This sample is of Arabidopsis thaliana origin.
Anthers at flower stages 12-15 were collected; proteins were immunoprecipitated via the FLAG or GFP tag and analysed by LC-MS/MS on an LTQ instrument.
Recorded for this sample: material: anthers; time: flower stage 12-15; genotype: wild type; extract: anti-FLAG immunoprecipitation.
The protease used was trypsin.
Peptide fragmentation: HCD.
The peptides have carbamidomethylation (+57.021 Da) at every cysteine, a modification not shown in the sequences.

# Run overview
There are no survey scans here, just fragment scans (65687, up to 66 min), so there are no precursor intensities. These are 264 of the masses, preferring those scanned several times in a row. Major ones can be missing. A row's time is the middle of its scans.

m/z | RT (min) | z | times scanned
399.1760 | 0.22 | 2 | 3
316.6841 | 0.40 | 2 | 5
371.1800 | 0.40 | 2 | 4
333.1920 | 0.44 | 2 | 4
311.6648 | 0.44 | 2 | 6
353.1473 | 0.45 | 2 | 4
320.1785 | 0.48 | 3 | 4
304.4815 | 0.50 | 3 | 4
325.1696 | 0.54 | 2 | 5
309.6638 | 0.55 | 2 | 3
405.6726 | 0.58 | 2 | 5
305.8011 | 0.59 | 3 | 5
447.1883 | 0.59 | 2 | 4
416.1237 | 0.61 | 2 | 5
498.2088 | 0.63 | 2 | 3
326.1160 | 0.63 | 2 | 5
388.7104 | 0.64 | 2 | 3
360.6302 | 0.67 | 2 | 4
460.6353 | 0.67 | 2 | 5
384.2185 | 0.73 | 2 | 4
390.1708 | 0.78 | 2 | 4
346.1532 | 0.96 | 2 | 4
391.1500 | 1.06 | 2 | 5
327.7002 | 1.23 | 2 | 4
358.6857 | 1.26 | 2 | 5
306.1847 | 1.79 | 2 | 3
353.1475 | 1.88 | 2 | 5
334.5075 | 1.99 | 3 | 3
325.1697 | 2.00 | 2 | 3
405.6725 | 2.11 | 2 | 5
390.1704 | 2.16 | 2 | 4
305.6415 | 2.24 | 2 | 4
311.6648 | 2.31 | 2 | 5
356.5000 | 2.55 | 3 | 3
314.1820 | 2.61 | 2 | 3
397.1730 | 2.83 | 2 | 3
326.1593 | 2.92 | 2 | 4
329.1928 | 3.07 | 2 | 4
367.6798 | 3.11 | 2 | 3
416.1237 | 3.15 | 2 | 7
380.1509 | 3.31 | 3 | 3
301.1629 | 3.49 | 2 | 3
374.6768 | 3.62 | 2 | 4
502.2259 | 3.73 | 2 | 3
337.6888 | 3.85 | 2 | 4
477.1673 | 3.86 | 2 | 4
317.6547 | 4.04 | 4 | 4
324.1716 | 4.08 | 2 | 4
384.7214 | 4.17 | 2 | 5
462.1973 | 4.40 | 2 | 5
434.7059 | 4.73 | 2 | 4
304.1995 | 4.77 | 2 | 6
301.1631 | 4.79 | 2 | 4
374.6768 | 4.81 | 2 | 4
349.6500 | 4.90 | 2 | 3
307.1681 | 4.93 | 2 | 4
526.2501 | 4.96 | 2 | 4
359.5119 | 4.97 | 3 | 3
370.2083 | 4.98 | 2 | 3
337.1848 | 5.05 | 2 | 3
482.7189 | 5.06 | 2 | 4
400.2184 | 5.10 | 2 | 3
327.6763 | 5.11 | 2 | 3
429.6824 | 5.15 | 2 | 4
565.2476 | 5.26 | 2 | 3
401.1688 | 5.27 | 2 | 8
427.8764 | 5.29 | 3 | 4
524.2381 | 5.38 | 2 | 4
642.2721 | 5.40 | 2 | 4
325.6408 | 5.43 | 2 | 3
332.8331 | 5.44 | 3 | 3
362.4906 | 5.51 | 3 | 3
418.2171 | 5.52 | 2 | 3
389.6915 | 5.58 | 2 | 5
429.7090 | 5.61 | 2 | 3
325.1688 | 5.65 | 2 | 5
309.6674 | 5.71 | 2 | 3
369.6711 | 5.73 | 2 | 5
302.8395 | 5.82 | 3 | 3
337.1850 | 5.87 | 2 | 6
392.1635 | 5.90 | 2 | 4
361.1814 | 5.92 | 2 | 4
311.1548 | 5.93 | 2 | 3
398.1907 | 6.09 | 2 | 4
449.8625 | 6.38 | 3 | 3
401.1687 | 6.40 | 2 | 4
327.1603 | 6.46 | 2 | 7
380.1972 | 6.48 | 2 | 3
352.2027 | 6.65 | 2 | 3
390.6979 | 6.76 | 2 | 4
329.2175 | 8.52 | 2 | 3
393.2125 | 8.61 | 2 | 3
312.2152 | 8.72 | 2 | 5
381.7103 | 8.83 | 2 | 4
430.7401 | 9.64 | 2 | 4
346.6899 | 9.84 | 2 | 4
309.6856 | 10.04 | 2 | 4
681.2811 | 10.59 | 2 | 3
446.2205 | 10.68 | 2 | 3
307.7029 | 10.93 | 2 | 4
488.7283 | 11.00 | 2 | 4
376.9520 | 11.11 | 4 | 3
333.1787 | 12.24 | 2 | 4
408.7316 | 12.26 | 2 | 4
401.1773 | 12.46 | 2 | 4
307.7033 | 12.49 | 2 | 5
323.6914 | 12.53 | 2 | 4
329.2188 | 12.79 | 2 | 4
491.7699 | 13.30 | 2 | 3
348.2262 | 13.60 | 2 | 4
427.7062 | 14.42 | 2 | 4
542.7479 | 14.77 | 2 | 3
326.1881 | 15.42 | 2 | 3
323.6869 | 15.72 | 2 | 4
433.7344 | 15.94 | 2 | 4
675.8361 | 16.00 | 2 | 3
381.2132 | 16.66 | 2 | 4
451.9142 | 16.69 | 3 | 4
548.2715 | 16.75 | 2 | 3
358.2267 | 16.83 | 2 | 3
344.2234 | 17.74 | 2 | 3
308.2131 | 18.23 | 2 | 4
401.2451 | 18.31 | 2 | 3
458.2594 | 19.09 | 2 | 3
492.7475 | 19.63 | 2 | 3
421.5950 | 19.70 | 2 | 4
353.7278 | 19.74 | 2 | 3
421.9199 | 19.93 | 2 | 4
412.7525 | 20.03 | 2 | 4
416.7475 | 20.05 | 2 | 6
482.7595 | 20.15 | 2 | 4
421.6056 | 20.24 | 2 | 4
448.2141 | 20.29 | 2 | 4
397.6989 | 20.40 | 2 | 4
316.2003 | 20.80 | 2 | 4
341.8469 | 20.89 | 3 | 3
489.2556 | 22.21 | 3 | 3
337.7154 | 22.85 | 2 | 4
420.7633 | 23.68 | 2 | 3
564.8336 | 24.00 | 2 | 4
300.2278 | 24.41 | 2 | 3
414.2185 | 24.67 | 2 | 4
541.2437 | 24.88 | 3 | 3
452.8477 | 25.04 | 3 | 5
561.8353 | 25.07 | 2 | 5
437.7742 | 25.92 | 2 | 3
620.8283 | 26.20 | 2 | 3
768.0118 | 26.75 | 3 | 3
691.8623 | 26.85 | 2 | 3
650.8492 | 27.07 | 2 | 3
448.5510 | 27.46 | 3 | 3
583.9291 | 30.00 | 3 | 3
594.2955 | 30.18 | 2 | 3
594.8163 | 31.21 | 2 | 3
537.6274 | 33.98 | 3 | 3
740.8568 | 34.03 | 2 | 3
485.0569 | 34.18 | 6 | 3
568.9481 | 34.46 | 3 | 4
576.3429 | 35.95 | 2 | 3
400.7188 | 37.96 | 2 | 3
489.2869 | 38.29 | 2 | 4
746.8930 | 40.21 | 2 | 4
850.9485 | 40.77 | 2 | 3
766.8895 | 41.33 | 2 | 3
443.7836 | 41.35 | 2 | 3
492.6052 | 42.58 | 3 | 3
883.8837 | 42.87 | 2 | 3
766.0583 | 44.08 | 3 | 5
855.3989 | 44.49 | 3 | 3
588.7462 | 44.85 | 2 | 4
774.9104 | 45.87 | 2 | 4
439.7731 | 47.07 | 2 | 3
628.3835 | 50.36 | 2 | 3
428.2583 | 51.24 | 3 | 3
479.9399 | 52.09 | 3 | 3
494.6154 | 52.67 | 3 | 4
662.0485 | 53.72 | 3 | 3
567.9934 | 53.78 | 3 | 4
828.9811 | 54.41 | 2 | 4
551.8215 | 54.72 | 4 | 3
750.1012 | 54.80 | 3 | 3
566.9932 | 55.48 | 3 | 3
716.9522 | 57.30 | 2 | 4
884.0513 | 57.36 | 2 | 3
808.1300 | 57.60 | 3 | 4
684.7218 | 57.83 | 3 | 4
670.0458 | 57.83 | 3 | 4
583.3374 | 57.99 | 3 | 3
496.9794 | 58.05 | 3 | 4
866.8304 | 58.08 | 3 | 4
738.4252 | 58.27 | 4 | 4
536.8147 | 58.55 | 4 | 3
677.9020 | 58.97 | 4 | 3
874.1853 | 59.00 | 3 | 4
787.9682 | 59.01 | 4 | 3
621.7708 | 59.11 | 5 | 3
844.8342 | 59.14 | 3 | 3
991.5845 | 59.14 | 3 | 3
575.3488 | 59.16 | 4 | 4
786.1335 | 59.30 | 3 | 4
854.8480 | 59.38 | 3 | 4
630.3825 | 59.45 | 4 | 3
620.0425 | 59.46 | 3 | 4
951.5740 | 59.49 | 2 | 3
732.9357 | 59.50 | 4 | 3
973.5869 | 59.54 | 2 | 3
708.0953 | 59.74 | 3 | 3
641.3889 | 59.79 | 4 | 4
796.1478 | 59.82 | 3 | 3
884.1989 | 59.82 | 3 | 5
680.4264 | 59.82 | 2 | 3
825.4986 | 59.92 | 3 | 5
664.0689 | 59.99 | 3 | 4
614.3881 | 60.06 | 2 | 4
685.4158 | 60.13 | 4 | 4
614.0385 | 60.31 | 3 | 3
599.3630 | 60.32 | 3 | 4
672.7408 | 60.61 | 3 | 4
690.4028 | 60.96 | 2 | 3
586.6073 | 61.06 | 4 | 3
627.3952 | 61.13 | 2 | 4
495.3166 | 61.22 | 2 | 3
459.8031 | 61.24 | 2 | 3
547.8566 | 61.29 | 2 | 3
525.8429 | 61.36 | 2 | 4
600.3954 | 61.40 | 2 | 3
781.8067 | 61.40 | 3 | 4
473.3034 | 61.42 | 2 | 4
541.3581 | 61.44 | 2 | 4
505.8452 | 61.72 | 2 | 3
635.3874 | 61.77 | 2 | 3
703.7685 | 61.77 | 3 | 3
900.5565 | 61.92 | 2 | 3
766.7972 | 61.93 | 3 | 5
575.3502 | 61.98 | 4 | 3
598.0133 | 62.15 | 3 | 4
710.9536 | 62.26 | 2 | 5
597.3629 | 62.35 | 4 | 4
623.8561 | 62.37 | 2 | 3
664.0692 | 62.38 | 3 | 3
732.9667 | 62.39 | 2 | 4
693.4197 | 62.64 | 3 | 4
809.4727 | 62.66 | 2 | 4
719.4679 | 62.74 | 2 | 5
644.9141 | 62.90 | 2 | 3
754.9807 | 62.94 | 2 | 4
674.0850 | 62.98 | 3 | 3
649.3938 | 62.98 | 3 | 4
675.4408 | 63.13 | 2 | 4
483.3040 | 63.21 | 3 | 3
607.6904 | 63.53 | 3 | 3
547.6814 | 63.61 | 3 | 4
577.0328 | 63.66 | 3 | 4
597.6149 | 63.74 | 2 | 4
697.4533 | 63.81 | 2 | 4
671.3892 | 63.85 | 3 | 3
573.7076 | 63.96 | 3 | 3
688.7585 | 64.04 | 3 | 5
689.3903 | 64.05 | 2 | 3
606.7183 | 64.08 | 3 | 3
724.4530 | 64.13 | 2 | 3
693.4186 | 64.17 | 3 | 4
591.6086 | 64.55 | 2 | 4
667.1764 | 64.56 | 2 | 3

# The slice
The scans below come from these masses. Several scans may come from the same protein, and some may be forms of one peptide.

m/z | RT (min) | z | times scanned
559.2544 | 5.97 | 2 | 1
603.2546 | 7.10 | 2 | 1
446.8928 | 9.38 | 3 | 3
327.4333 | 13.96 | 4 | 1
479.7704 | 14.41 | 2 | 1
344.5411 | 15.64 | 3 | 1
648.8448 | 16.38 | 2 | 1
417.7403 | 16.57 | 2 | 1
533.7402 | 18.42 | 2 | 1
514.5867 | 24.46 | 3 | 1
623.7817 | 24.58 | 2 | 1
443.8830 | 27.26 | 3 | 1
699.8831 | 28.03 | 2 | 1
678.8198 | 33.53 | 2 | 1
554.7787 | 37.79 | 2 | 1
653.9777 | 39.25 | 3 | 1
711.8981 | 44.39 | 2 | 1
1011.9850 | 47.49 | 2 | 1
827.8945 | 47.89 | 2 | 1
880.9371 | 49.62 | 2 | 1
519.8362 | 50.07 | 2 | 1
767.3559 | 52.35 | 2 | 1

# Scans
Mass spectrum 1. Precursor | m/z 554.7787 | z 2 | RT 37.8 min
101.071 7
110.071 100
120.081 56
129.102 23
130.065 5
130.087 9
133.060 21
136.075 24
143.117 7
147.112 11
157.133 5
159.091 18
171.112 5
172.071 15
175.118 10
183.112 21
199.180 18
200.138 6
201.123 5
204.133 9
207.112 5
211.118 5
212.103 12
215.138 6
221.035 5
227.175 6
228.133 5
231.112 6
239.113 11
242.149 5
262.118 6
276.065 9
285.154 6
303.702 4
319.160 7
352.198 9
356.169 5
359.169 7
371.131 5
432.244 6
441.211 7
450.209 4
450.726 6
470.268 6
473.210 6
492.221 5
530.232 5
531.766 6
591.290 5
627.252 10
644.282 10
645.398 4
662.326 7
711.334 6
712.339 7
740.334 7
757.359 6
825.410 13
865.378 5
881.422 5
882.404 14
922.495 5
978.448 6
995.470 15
Matched peaks:
y1 147.11
y4 432.24
b2 171.11
b3 285.15
y1-H2O 129.10
y1-NH3 130.09
y2-H2O 200.14
y2-NH3 201.12
a2 143.12
F immonium 120.08
Peptide call: LGNNFMVDAK, favoured, 80%

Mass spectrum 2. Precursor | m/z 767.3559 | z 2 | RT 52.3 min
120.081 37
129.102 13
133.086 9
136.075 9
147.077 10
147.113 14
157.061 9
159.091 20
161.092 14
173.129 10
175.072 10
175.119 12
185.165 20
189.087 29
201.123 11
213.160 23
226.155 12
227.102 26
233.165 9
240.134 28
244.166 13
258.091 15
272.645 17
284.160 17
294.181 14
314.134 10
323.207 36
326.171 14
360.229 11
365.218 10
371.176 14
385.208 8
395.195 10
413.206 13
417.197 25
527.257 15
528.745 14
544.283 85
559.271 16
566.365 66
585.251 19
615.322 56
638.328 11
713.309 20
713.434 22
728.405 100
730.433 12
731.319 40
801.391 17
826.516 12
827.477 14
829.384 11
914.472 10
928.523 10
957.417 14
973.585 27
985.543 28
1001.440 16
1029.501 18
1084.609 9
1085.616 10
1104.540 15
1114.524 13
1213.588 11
Matched peaks:
y1 147.11
y2 294.18
y3 365.22
y5 638.33
y6 801.39
y7 914.47
y8 1029.50
b2 175.07
y1-H2O 129.10
b2-H2O 157.06
a2 147.08
F immonium 120.08
Y immonium 136.08
W immonium 159.09
Peptide call: SSSGWDLYSWAFK, probable, 90%

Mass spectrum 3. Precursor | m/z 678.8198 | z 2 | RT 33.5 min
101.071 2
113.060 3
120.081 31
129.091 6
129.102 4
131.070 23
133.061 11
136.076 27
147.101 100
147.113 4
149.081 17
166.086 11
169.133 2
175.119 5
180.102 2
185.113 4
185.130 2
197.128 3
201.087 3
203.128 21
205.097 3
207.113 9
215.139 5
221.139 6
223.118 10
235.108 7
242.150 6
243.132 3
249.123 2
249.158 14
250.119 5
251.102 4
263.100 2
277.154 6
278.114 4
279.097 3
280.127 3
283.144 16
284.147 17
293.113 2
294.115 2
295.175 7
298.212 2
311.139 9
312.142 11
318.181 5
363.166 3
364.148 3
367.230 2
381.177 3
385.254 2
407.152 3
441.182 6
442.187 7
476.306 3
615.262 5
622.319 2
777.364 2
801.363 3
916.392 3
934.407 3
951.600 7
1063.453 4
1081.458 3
Matched peaks:
y1 147.11
y5 622.32
b2 235.11
b3 364.15
y1-H2O 129.10
a2 207.11
F immonium 120.08
Y immonium 136.08
Peptide call: YAEEEIFNDVK, outside chance, 25%

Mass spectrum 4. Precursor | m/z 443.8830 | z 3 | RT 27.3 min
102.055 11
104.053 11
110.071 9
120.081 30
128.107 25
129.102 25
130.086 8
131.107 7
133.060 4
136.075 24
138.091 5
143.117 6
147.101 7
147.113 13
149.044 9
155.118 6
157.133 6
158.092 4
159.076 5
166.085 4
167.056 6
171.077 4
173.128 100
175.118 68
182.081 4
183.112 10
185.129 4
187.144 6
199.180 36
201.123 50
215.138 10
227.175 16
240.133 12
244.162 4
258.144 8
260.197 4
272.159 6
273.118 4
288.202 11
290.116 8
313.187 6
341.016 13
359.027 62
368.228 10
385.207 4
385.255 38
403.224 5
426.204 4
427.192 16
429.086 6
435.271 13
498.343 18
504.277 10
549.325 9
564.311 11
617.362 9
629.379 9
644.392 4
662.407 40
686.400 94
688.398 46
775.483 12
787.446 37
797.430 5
Matched peaks:
y1 175.12
y2 288.20
y3 435.27
y4 564.31
y1-NH3 158.09
E immonium 102.06
F immonium 120.08
Y immonium 136.08
Peptide call: TDKEYEEFLR, probable, 90%
Probable second peptide in the scan: VTGMIPLR (2+, m/z 443.76): b2 201.12, b3 258.14, y3 385.26, y4 498.34, y5 629.38, y6 686.40, y7 787.45

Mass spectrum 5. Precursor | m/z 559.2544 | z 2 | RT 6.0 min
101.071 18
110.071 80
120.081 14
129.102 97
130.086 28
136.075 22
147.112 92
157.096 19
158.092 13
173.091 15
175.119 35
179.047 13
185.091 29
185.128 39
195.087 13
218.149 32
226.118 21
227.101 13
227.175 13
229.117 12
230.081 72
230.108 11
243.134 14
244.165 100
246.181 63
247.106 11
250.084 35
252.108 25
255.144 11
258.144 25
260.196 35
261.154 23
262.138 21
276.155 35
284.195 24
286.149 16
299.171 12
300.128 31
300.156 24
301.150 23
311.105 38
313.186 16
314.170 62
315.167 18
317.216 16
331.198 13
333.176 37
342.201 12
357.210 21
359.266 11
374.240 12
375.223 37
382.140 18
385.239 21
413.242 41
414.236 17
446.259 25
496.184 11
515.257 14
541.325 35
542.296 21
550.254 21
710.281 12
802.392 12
Matched peaks:
y1 147.11
y2 261.15
b2 252.11
b6 710.28
y1-H2O 129.10
y1-NH3 130.09
p-H2O++ 550.25
Q immonium 101.07
H immonium 110.07
F immonium 120.08
Peptide call: HNTNDQFNK, favoured, 75%

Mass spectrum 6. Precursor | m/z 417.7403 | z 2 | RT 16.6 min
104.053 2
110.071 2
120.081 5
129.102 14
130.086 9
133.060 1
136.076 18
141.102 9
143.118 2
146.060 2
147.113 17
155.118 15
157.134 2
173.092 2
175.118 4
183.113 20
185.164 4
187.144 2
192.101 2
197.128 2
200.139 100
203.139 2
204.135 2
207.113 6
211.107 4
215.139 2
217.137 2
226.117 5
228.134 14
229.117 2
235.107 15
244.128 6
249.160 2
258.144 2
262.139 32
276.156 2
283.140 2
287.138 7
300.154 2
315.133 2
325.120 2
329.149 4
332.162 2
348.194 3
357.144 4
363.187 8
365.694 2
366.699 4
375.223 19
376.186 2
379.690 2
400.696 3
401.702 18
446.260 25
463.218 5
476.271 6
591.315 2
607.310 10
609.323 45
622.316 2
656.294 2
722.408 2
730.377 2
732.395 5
Matched peaks:
y1 147.11
y2 204.14
y6 622.32
y1-H2O 129.10
y1-NH3 130.09
y3-NH3 258.14
a2 185.16
F immonium 120.08
Peptide call: IVEAFAGK, uncertain, 45%

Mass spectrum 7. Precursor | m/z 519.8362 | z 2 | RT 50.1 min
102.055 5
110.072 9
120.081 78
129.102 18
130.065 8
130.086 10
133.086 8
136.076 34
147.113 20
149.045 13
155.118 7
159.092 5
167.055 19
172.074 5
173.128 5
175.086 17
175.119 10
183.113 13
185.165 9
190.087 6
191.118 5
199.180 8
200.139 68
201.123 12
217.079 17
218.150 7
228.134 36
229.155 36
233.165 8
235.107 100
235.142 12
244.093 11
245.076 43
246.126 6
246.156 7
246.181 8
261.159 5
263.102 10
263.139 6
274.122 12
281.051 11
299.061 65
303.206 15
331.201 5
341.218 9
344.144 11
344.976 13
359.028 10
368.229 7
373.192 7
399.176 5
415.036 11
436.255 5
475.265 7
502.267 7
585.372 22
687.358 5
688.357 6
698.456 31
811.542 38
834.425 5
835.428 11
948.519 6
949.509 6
Matched peaks:
y1 175.12
y5 585.37
y6 698.46
y7 811.54
b2 228.13
b3 341.22
y3-NH3 368.23
a2 200.14
Peptide call: NIILSLPIR, probable, 95%

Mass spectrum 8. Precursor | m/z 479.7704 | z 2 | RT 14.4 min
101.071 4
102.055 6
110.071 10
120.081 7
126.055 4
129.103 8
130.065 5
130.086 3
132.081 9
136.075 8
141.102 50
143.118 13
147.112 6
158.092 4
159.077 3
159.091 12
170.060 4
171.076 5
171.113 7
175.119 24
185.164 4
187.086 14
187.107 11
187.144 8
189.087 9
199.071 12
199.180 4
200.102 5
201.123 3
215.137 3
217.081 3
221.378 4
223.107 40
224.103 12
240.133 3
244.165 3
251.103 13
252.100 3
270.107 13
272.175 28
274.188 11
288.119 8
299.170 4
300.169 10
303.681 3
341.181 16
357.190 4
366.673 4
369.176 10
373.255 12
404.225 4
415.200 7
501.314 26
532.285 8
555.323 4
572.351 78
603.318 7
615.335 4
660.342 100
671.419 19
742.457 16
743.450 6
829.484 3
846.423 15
Matched peaks:
y1 175.12
y2 274.19
y3 373.26
y4 501.31
y5 572.35
y6 671.42
y7 742.46
y8 829.48
b2 217.08
b3 288.12
y1-NH3 158.09
y5-NH3 555.32
b2-H2O 199.07
b3-H2O 270.11
b4-H2O 369.18
a1 102.06
a2 189.09
VAQ internal 299.17
Q immonium 101.07
Peptide call: ESAVAQVVR, secure, 99%
Probable second peptide in the scan: LWGAQTQR (2+, m/z 480.26): b2 300.17, b3 357.19, y3 404.23, y4 532.29, y5 603.32, y6 660.34, y7 846.42

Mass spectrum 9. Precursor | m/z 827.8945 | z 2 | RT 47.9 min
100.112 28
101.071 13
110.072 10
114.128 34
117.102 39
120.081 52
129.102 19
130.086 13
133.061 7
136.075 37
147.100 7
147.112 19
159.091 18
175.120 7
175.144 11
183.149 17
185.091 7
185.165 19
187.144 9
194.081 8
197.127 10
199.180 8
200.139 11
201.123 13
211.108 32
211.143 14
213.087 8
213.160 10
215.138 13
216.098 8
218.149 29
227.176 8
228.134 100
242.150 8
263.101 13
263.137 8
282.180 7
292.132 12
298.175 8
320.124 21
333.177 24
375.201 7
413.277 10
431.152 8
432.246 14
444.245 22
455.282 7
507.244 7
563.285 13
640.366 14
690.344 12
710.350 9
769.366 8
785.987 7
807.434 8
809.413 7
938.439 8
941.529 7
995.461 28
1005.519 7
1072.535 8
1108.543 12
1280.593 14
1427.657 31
Matched peaks:
y1 147.11
y2 218.15
y3 333.18
y4 432.25
y5 563.29
y6 710.35
y8 938.44
y9 995.46
y10 1108.54
y12 1280.59
y13 1427.66
b2 228.13
b3 375.20
y1-H2O 129.10
y1-NH3 130.09
y2-NH3 201.12
y14-H2O++ 769.37
b2-NH3 211.11
a2 200.14
FGD internal 320.12
Q immonium 101.07
F immonium 120.08
Peptide call: VQFGDLGNNFMVDAK, secure, 99%

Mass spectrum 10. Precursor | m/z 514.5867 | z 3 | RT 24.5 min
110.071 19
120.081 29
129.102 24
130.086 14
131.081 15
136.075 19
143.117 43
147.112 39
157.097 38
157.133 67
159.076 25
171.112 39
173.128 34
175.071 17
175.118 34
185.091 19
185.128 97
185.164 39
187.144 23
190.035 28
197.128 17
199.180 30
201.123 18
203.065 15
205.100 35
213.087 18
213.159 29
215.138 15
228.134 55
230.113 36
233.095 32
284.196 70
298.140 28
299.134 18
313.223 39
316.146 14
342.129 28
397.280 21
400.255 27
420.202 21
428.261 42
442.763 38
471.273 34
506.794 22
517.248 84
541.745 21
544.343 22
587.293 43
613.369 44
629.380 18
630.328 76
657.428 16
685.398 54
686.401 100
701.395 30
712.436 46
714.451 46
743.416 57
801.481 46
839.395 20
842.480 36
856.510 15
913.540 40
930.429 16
Matched peaks:
y1 175.12
y7 839.40
y7++ 420.20
y10++ 541.75
b2 233.10
a2 205.10
H immonium 110.07
Peptide call: TMLIGADPSHVEDR as its M+1 isotope, uncertain, 50%

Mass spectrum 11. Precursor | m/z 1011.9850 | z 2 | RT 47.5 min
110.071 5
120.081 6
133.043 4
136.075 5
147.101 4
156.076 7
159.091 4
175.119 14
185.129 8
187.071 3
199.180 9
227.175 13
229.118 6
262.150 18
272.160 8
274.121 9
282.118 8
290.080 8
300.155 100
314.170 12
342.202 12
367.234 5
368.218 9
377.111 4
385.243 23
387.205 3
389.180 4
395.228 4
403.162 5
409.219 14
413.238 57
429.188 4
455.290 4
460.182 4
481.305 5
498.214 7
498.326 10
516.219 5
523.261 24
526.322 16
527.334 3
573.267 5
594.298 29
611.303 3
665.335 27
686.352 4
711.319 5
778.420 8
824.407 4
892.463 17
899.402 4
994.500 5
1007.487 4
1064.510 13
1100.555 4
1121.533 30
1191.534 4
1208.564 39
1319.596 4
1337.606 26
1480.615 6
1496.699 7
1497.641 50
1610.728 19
Matched peaks:
y1 175.12
y2 262.15
y3 409.22
y4 523.26
y5 594.30
y6 665.34
y7 778.42
y8 892.46
y9 1007.49
y10 1064.51
y11 1121.53
y12 1208.56
y13 1337.61
y14 1497.64
y15 1610.73
b2 187.07
b3 300.16
b4 413.24
b5 526.32
b6 686.35
y12-NH3 1191.53
y13-H2O 1319.60
y14-NH3 1480.62
b4-H2O 395.23
a3 272.16
a4 385.24
a5 498.33
LA internal 185.13
LL-CO internal 199.18
LL internal 227.18
DL internal 229.12
LC internal 274.12
CE internal 290.08
DLL internal 342.20
CES internal 377.11
LLC internal 387.21
LCE internal 403.16
F immonium 120.08
C(cam) immonium 133.04
Peptide call: ADLLLCESGGDNLAANFSR, secure, 99%

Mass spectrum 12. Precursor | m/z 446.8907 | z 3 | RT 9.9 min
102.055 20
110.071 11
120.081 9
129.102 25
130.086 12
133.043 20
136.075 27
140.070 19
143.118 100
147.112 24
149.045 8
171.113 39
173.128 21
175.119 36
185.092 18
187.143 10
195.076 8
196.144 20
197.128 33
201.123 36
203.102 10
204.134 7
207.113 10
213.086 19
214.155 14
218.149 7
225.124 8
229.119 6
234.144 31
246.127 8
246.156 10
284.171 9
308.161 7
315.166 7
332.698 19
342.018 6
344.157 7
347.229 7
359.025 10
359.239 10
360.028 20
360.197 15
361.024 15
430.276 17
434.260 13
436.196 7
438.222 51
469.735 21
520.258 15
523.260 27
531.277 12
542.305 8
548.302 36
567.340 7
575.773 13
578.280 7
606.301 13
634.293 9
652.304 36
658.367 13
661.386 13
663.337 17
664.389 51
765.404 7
Matched peaks:
y1 175.12
y3 359.24
y4 430.28
y5 567.34
y5++ 284.17
y6 664.39
y6++ 332.70
y9++ 469.74
y10++ 520.26
b2 171.11
y11-H2O++ 575.77
a2 143.12
E immonium 102.06
H immonium 110.07
C(cam) immonium 133.04
Peptide call: AVETGGCPHAAIR, secure, 99%

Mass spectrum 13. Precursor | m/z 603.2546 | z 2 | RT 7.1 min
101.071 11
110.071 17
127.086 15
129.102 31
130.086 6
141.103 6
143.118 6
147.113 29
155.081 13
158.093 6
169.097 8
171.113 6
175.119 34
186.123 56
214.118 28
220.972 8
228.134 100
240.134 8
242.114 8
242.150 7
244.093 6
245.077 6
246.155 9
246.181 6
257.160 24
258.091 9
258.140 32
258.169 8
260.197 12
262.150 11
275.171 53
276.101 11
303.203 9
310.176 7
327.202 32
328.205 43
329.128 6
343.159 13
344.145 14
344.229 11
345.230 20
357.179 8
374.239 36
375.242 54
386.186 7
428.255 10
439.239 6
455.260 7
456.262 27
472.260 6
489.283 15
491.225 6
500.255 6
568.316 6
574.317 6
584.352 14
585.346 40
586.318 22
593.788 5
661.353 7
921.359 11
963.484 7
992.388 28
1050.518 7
Matched peaks:
y1 175.12
y2 262.15
y4 491.23
y8 921.36
y9 992.39
b2 214.12
y1-NH3 158.09
a2 186.12
a3 257.16
Peptide call: NVAGEEDNDSR, secure, 99%

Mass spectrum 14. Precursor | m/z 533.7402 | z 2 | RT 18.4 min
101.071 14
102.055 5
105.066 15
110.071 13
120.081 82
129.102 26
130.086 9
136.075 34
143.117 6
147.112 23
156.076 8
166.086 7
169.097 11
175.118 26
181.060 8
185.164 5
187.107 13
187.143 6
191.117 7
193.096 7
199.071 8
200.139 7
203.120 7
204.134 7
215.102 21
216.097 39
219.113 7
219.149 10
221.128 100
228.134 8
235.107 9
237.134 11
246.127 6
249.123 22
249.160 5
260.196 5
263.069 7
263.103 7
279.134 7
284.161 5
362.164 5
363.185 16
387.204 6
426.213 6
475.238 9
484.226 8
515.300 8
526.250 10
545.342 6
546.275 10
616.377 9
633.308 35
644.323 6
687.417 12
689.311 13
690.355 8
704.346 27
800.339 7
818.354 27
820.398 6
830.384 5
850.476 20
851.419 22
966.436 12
Matched peaks:
y1 147.11
y3 363.19
y4 526.25
y5 689.31
y6 818.35
b2 249.12
y1-H2O 129.10
y1-NH3 130.09
y6-H2O 800.34
a2 221.13
E immonium 102.06
F immonium 120.08
Y immonium 136.08
Peptide call: TFEYYSEK, secure, 99%

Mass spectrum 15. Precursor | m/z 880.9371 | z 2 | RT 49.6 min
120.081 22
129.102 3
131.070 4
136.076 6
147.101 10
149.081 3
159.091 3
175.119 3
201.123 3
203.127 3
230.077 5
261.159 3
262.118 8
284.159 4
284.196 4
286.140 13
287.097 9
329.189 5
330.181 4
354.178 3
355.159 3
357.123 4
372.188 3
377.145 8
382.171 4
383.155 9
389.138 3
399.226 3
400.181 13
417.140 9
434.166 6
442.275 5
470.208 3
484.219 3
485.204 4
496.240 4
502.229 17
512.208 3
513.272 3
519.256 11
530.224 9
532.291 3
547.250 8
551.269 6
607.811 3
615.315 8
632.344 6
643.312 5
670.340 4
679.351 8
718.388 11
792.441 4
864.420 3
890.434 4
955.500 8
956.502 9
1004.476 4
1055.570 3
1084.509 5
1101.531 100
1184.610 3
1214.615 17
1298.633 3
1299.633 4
Matched peaks:
y1 175.12
y3 329.19
y4 442.28
y6 718.39
y8 890.43
y9 1004.48
y10 1101.53
y10++ 551.27
y11 1214.62
y11++ 607.81
b2 262.12
b3 377.15
b4 434.17
b5 547.25
y10-NH3 1084.51
b4-NH3 417.14
b5-NH3 530.22
b6-NH3 643.31
a5 519.26
ND internal 230.08
GLL internal 284.20
DGL internal 286.14
NDG internal 287.10
DGLL internal 399.23
NDGL internal 400.18
F immonium 120.08
Peptide call: FNDGLLPNGDFELGPR, secure, 99%

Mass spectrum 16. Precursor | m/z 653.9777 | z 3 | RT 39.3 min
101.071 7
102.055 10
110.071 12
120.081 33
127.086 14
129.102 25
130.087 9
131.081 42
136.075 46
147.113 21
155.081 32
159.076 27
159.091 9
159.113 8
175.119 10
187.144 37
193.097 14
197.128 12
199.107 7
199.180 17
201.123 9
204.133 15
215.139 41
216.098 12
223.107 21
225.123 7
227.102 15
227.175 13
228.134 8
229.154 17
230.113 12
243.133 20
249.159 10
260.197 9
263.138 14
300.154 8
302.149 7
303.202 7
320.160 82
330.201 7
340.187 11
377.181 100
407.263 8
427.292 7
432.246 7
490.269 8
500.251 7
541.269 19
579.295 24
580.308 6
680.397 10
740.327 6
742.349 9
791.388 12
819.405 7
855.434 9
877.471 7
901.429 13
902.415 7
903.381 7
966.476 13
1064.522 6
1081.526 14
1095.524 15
Matched peaks:
y1 147.11
y2 260.20
y3 407.26
y3++ 204.13
y6 680.40
y14++ 791.39
y16++ 901.43
b2 159.08
b3 216.10
y1-H2O 129.10
y1-NH3 130.09
a2 131.08
E immonium 102.06
F immonium 120.08
Y immonium 136.08
Peptide call: SAGYAEDKDDDLSSVFLK, probable, 90%

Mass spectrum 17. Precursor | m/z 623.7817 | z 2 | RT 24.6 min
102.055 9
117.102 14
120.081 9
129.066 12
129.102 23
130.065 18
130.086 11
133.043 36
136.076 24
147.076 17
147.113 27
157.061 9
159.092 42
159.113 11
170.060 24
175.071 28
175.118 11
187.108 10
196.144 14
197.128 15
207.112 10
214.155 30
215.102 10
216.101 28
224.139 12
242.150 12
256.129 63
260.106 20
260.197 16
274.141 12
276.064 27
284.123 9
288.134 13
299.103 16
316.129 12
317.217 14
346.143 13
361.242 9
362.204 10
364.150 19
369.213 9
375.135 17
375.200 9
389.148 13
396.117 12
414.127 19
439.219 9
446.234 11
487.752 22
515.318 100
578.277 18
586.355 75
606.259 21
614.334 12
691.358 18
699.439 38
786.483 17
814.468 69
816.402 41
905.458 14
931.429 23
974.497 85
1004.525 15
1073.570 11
Matched peaks:
y1 147.11
y4 375.20
y5 446.23
y8 816.40
y9 931.43
b2 316.13
y1-H2O 129.10
y1-NH3 130.09
y2-NH3 187.11
a2 288.13
E immonium 102.06
C(cam) immonium 133.04
W immonium 159.09
Peptide call: WEDPICANGGK, secure, 99%
Probable second peptide in the scan: SSVCDIAPTGLK (2+, m/z 624.32): b2 175.07, y2 260.20, b3 274.14, y3 317.22, y5 515.32, y6 586.36, y7 699.44, y8 814.47, y9 974.50, y10 1073.57

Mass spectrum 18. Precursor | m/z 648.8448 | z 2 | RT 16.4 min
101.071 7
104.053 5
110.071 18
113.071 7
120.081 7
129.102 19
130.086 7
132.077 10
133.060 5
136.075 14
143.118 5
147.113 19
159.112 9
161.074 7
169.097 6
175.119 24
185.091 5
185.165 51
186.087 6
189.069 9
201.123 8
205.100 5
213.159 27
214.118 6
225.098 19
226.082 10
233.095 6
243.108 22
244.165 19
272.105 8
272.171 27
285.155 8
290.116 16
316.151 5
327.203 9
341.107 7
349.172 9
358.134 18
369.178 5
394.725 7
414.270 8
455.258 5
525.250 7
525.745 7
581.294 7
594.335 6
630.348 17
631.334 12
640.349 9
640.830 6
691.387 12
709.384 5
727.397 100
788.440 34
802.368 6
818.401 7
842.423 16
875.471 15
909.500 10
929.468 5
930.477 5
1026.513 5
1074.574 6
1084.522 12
Matched peaks:
y1 147.11
y3 349.17
y6 630.35
y7 727.40
y8 842.42
y10 1084.52
b2 213.16
b3 327.20
b4 455.26
y1-H2O 129.10
y1-NH3 130.09
y7-H2O 709.38
b8-NH3 818.40
a2 185.17
LSD internal 316.15
NQD internal 358.13
PPALSD internal 581.29
Q immonium 101.07
Peptide call: IVNQDPPALSDK, secure, 99%

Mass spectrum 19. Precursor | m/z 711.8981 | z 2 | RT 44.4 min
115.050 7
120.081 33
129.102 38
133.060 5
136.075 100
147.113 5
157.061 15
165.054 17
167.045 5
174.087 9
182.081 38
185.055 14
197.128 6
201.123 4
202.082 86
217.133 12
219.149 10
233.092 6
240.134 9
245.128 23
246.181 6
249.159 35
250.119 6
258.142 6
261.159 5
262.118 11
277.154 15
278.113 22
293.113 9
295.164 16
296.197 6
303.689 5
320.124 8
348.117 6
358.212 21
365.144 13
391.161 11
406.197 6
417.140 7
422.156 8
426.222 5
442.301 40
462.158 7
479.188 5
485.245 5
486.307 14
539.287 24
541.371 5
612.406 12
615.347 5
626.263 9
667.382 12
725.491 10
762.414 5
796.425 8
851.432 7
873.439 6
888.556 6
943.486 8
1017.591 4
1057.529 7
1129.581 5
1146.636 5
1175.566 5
Matched peaks:
y1 147.11
y2 246.18
y4 442.30
y5 541.37
y6 612.41
y7 725.49
y8 888.56
y9 1017.59
y10 1146.64
b2 277.15
b3 406.20
y1-H2O 129.10
a2 249.16
VPV internal 296.20
YEE internal 422.16
Y immonium 136.08
Peptide call: IYEEYLAVPVVK, secure, 99%

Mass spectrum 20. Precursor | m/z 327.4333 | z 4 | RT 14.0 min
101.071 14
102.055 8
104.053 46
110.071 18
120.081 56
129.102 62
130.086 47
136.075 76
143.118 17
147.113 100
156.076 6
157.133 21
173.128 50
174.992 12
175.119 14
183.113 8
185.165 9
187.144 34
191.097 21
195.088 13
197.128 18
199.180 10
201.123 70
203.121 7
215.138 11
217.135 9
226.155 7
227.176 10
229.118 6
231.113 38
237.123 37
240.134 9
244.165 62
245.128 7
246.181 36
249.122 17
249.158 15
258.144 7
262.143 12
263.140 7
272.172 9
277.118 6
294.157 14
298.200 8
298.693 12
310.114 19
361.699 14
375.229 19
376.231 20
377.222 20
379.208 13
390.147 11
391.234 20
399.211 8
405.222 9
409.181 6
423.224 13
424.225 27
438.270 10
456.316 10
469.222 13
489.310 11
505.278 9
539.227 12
Matched peaks:
y1 147.11
y2 244.17
b2 195.09
b3 310.11
b4 409.18
y1-H2O 129.10
y1-NH3 130.09
y2-H2O 226.16
y5-NH3++ 298.69
Q immonium 101.07
H immonium 110.07
Peptide call: GHDVDGIQIKPK, probable, 90%

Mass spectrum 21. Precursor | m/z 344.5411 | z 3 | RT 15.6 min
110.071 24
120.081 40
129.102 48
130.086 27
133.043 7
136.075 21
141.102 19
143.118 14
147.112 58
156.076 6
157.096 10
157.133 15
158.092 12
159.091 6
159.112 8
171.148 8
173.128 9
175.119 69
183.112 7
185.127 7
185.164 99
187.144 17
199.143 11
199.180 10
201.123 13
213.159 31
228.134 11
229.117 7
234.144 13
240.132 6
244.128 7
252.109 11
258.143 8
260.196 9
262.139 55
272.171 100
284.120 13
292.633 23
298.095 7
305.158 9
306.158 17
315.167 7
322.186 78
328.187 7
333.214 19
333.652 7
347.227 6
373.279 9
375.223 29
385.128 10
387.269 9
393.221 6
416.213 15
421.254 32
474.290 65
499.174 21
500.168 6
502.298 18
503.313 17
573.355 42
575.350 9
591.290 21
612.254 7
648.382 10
Matched peaks:
y1 147.11
y3 333.21
y5 503.31
b2 258.14
b4 416.21
y1-H2O 129.10
y1-NH3 130.09
b2-H2O 240.13
Peptide call: KETGLGLSVK, probable, 90%

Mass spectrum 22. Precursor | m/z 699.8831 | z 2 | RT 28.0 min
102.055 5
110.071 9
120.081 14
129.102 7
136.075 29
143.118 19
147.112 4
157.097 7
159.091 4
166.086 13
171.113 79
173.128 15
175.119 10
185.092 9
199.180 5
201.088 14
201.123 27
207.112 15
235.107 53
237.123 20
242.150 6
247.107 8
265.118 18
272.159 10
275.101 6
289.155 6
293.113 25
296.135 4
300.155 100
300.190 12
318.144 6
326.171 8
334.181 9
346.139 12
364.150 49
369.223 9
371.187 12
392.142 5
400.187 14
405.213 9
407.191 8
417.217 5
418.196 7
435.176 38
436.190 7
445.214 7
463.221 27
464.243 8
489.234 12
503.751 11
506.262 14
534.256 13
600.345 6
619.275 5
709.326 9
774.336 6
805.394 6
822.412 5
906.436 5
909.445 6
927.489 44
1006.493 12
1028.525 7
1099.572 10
Matched peaks:
y1 175.12
y5 600.35
y8 927.49
y8++ 464.24
y10 1099.57
b2 201.12
b3 300.19
y9-NH3++ 506.26
a2 173.13
E immonium 102.06
Peptide call: SLVATPETPLQSR, secure, 99%

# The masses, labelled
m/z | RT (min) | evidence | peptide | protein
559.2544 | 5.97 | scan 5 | HNTNDQFNK (uncertain) | SCYL2B, if the peptide is right
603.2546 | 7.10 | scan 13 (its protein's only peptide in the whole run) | NVAGEEDNDSR | AT4g05150/C17L7_70 (Q940N7) (rests on one peptide)
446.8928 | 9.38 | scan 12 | AVETGGCPHAAIR | Urease accessory protein G (A0A7G2EHD2)
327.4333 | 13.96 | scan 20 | GHDVDGIQIKPK | T26I12.20
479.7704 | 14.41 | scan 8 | ESAVAQVVR | BDX
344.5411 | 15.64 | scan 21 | KETGLGLSVK | At3g62120
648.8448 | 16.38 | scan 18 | IVNQDPPALSDK | UAH
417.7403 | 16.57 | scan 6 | IVEAFAGK (only a guess) | BDX, if the peptide is right
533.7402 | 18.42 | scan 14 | TFEYYSEK | T26I12.20
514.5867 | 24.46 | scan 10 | TMLIGADPSHVEDR as its M+1 isotope (uncertain) | T26I12.20, if the peptide is right
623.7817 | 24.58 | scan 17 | WEDPICANGGK | EIF4E1 (or a close relative)
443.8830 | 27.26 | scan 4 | TDKEYEEFLR | 60S ribosomal export protein NMD3 (A0A7G2EB84)
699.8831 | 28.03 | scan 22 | SLVATPETPLQSR | SWO1
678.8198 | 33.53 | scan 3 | YAEEEIFNDVK (only a guess) | CobW C-terminal domain-containing protein (A0A654ESB2), if the peptide is right
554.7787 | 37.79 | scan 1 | LGNNFMVDAK (uncertain) | AXR1 (or a close relative), if the peptide is right
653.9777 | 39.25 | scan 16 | SAGYAEDKDDDLSSVFLK | UAH
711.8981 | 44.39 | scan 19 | IYEEYLAVPVVK | At3g62120
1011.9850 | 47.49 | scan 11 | ADLLLCESGGDNLAANFSR | Urease accessory protein G (A0A7G2EHD2)
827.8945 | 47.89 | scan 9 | VQFGDLGNNFMVDAK | AXR1
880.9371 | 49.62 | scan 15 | FNDGLLPNGDFELGPR | BDX
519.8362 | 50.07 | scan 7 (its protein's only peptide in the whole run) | NIILSLPIR | Ripening-related protein-like (A0A178UDI2) (rests on one peptide)
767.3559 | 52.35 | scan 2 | SSSGWDLYSWAFK | BDX

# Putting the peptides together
- Scans 2, 8 and 15: 3 peptides of Protein BIIDXI (BDX, Q8LAR0). These scans cover residues 22-37, 138-150 and 261-269 of its 365 residues. Scan 6 may belong here too.
- Scans 11 and 12: 2 peptides of Urease accessory protein G (AT9943_LOCUS8474, A0A7G2EHD2). These scans cover residues 292-304 and 323-341 of its 435 residues.
- Scans 14 and 20: 2 peptides of Pectate lyase (T26I12.20, Q9M3D5). These scans cover residues 127-138 and 256-263 of its 341 residues. Scan 10 may belong here too.
- Scans 16 and 18: 2 peptides of Ureidoglycolate hydrolase (UAH, Q8VXY9). These scans cover residues 226-243 and 387-398 of its 476 residues.
- Scans 19 and 21: 2 peptides of Proline--tRNA ligase, cytoplasmic (At3g62120, Q9M1R2). These scans cover residues 44-53 and 229-240 of its 530 residues.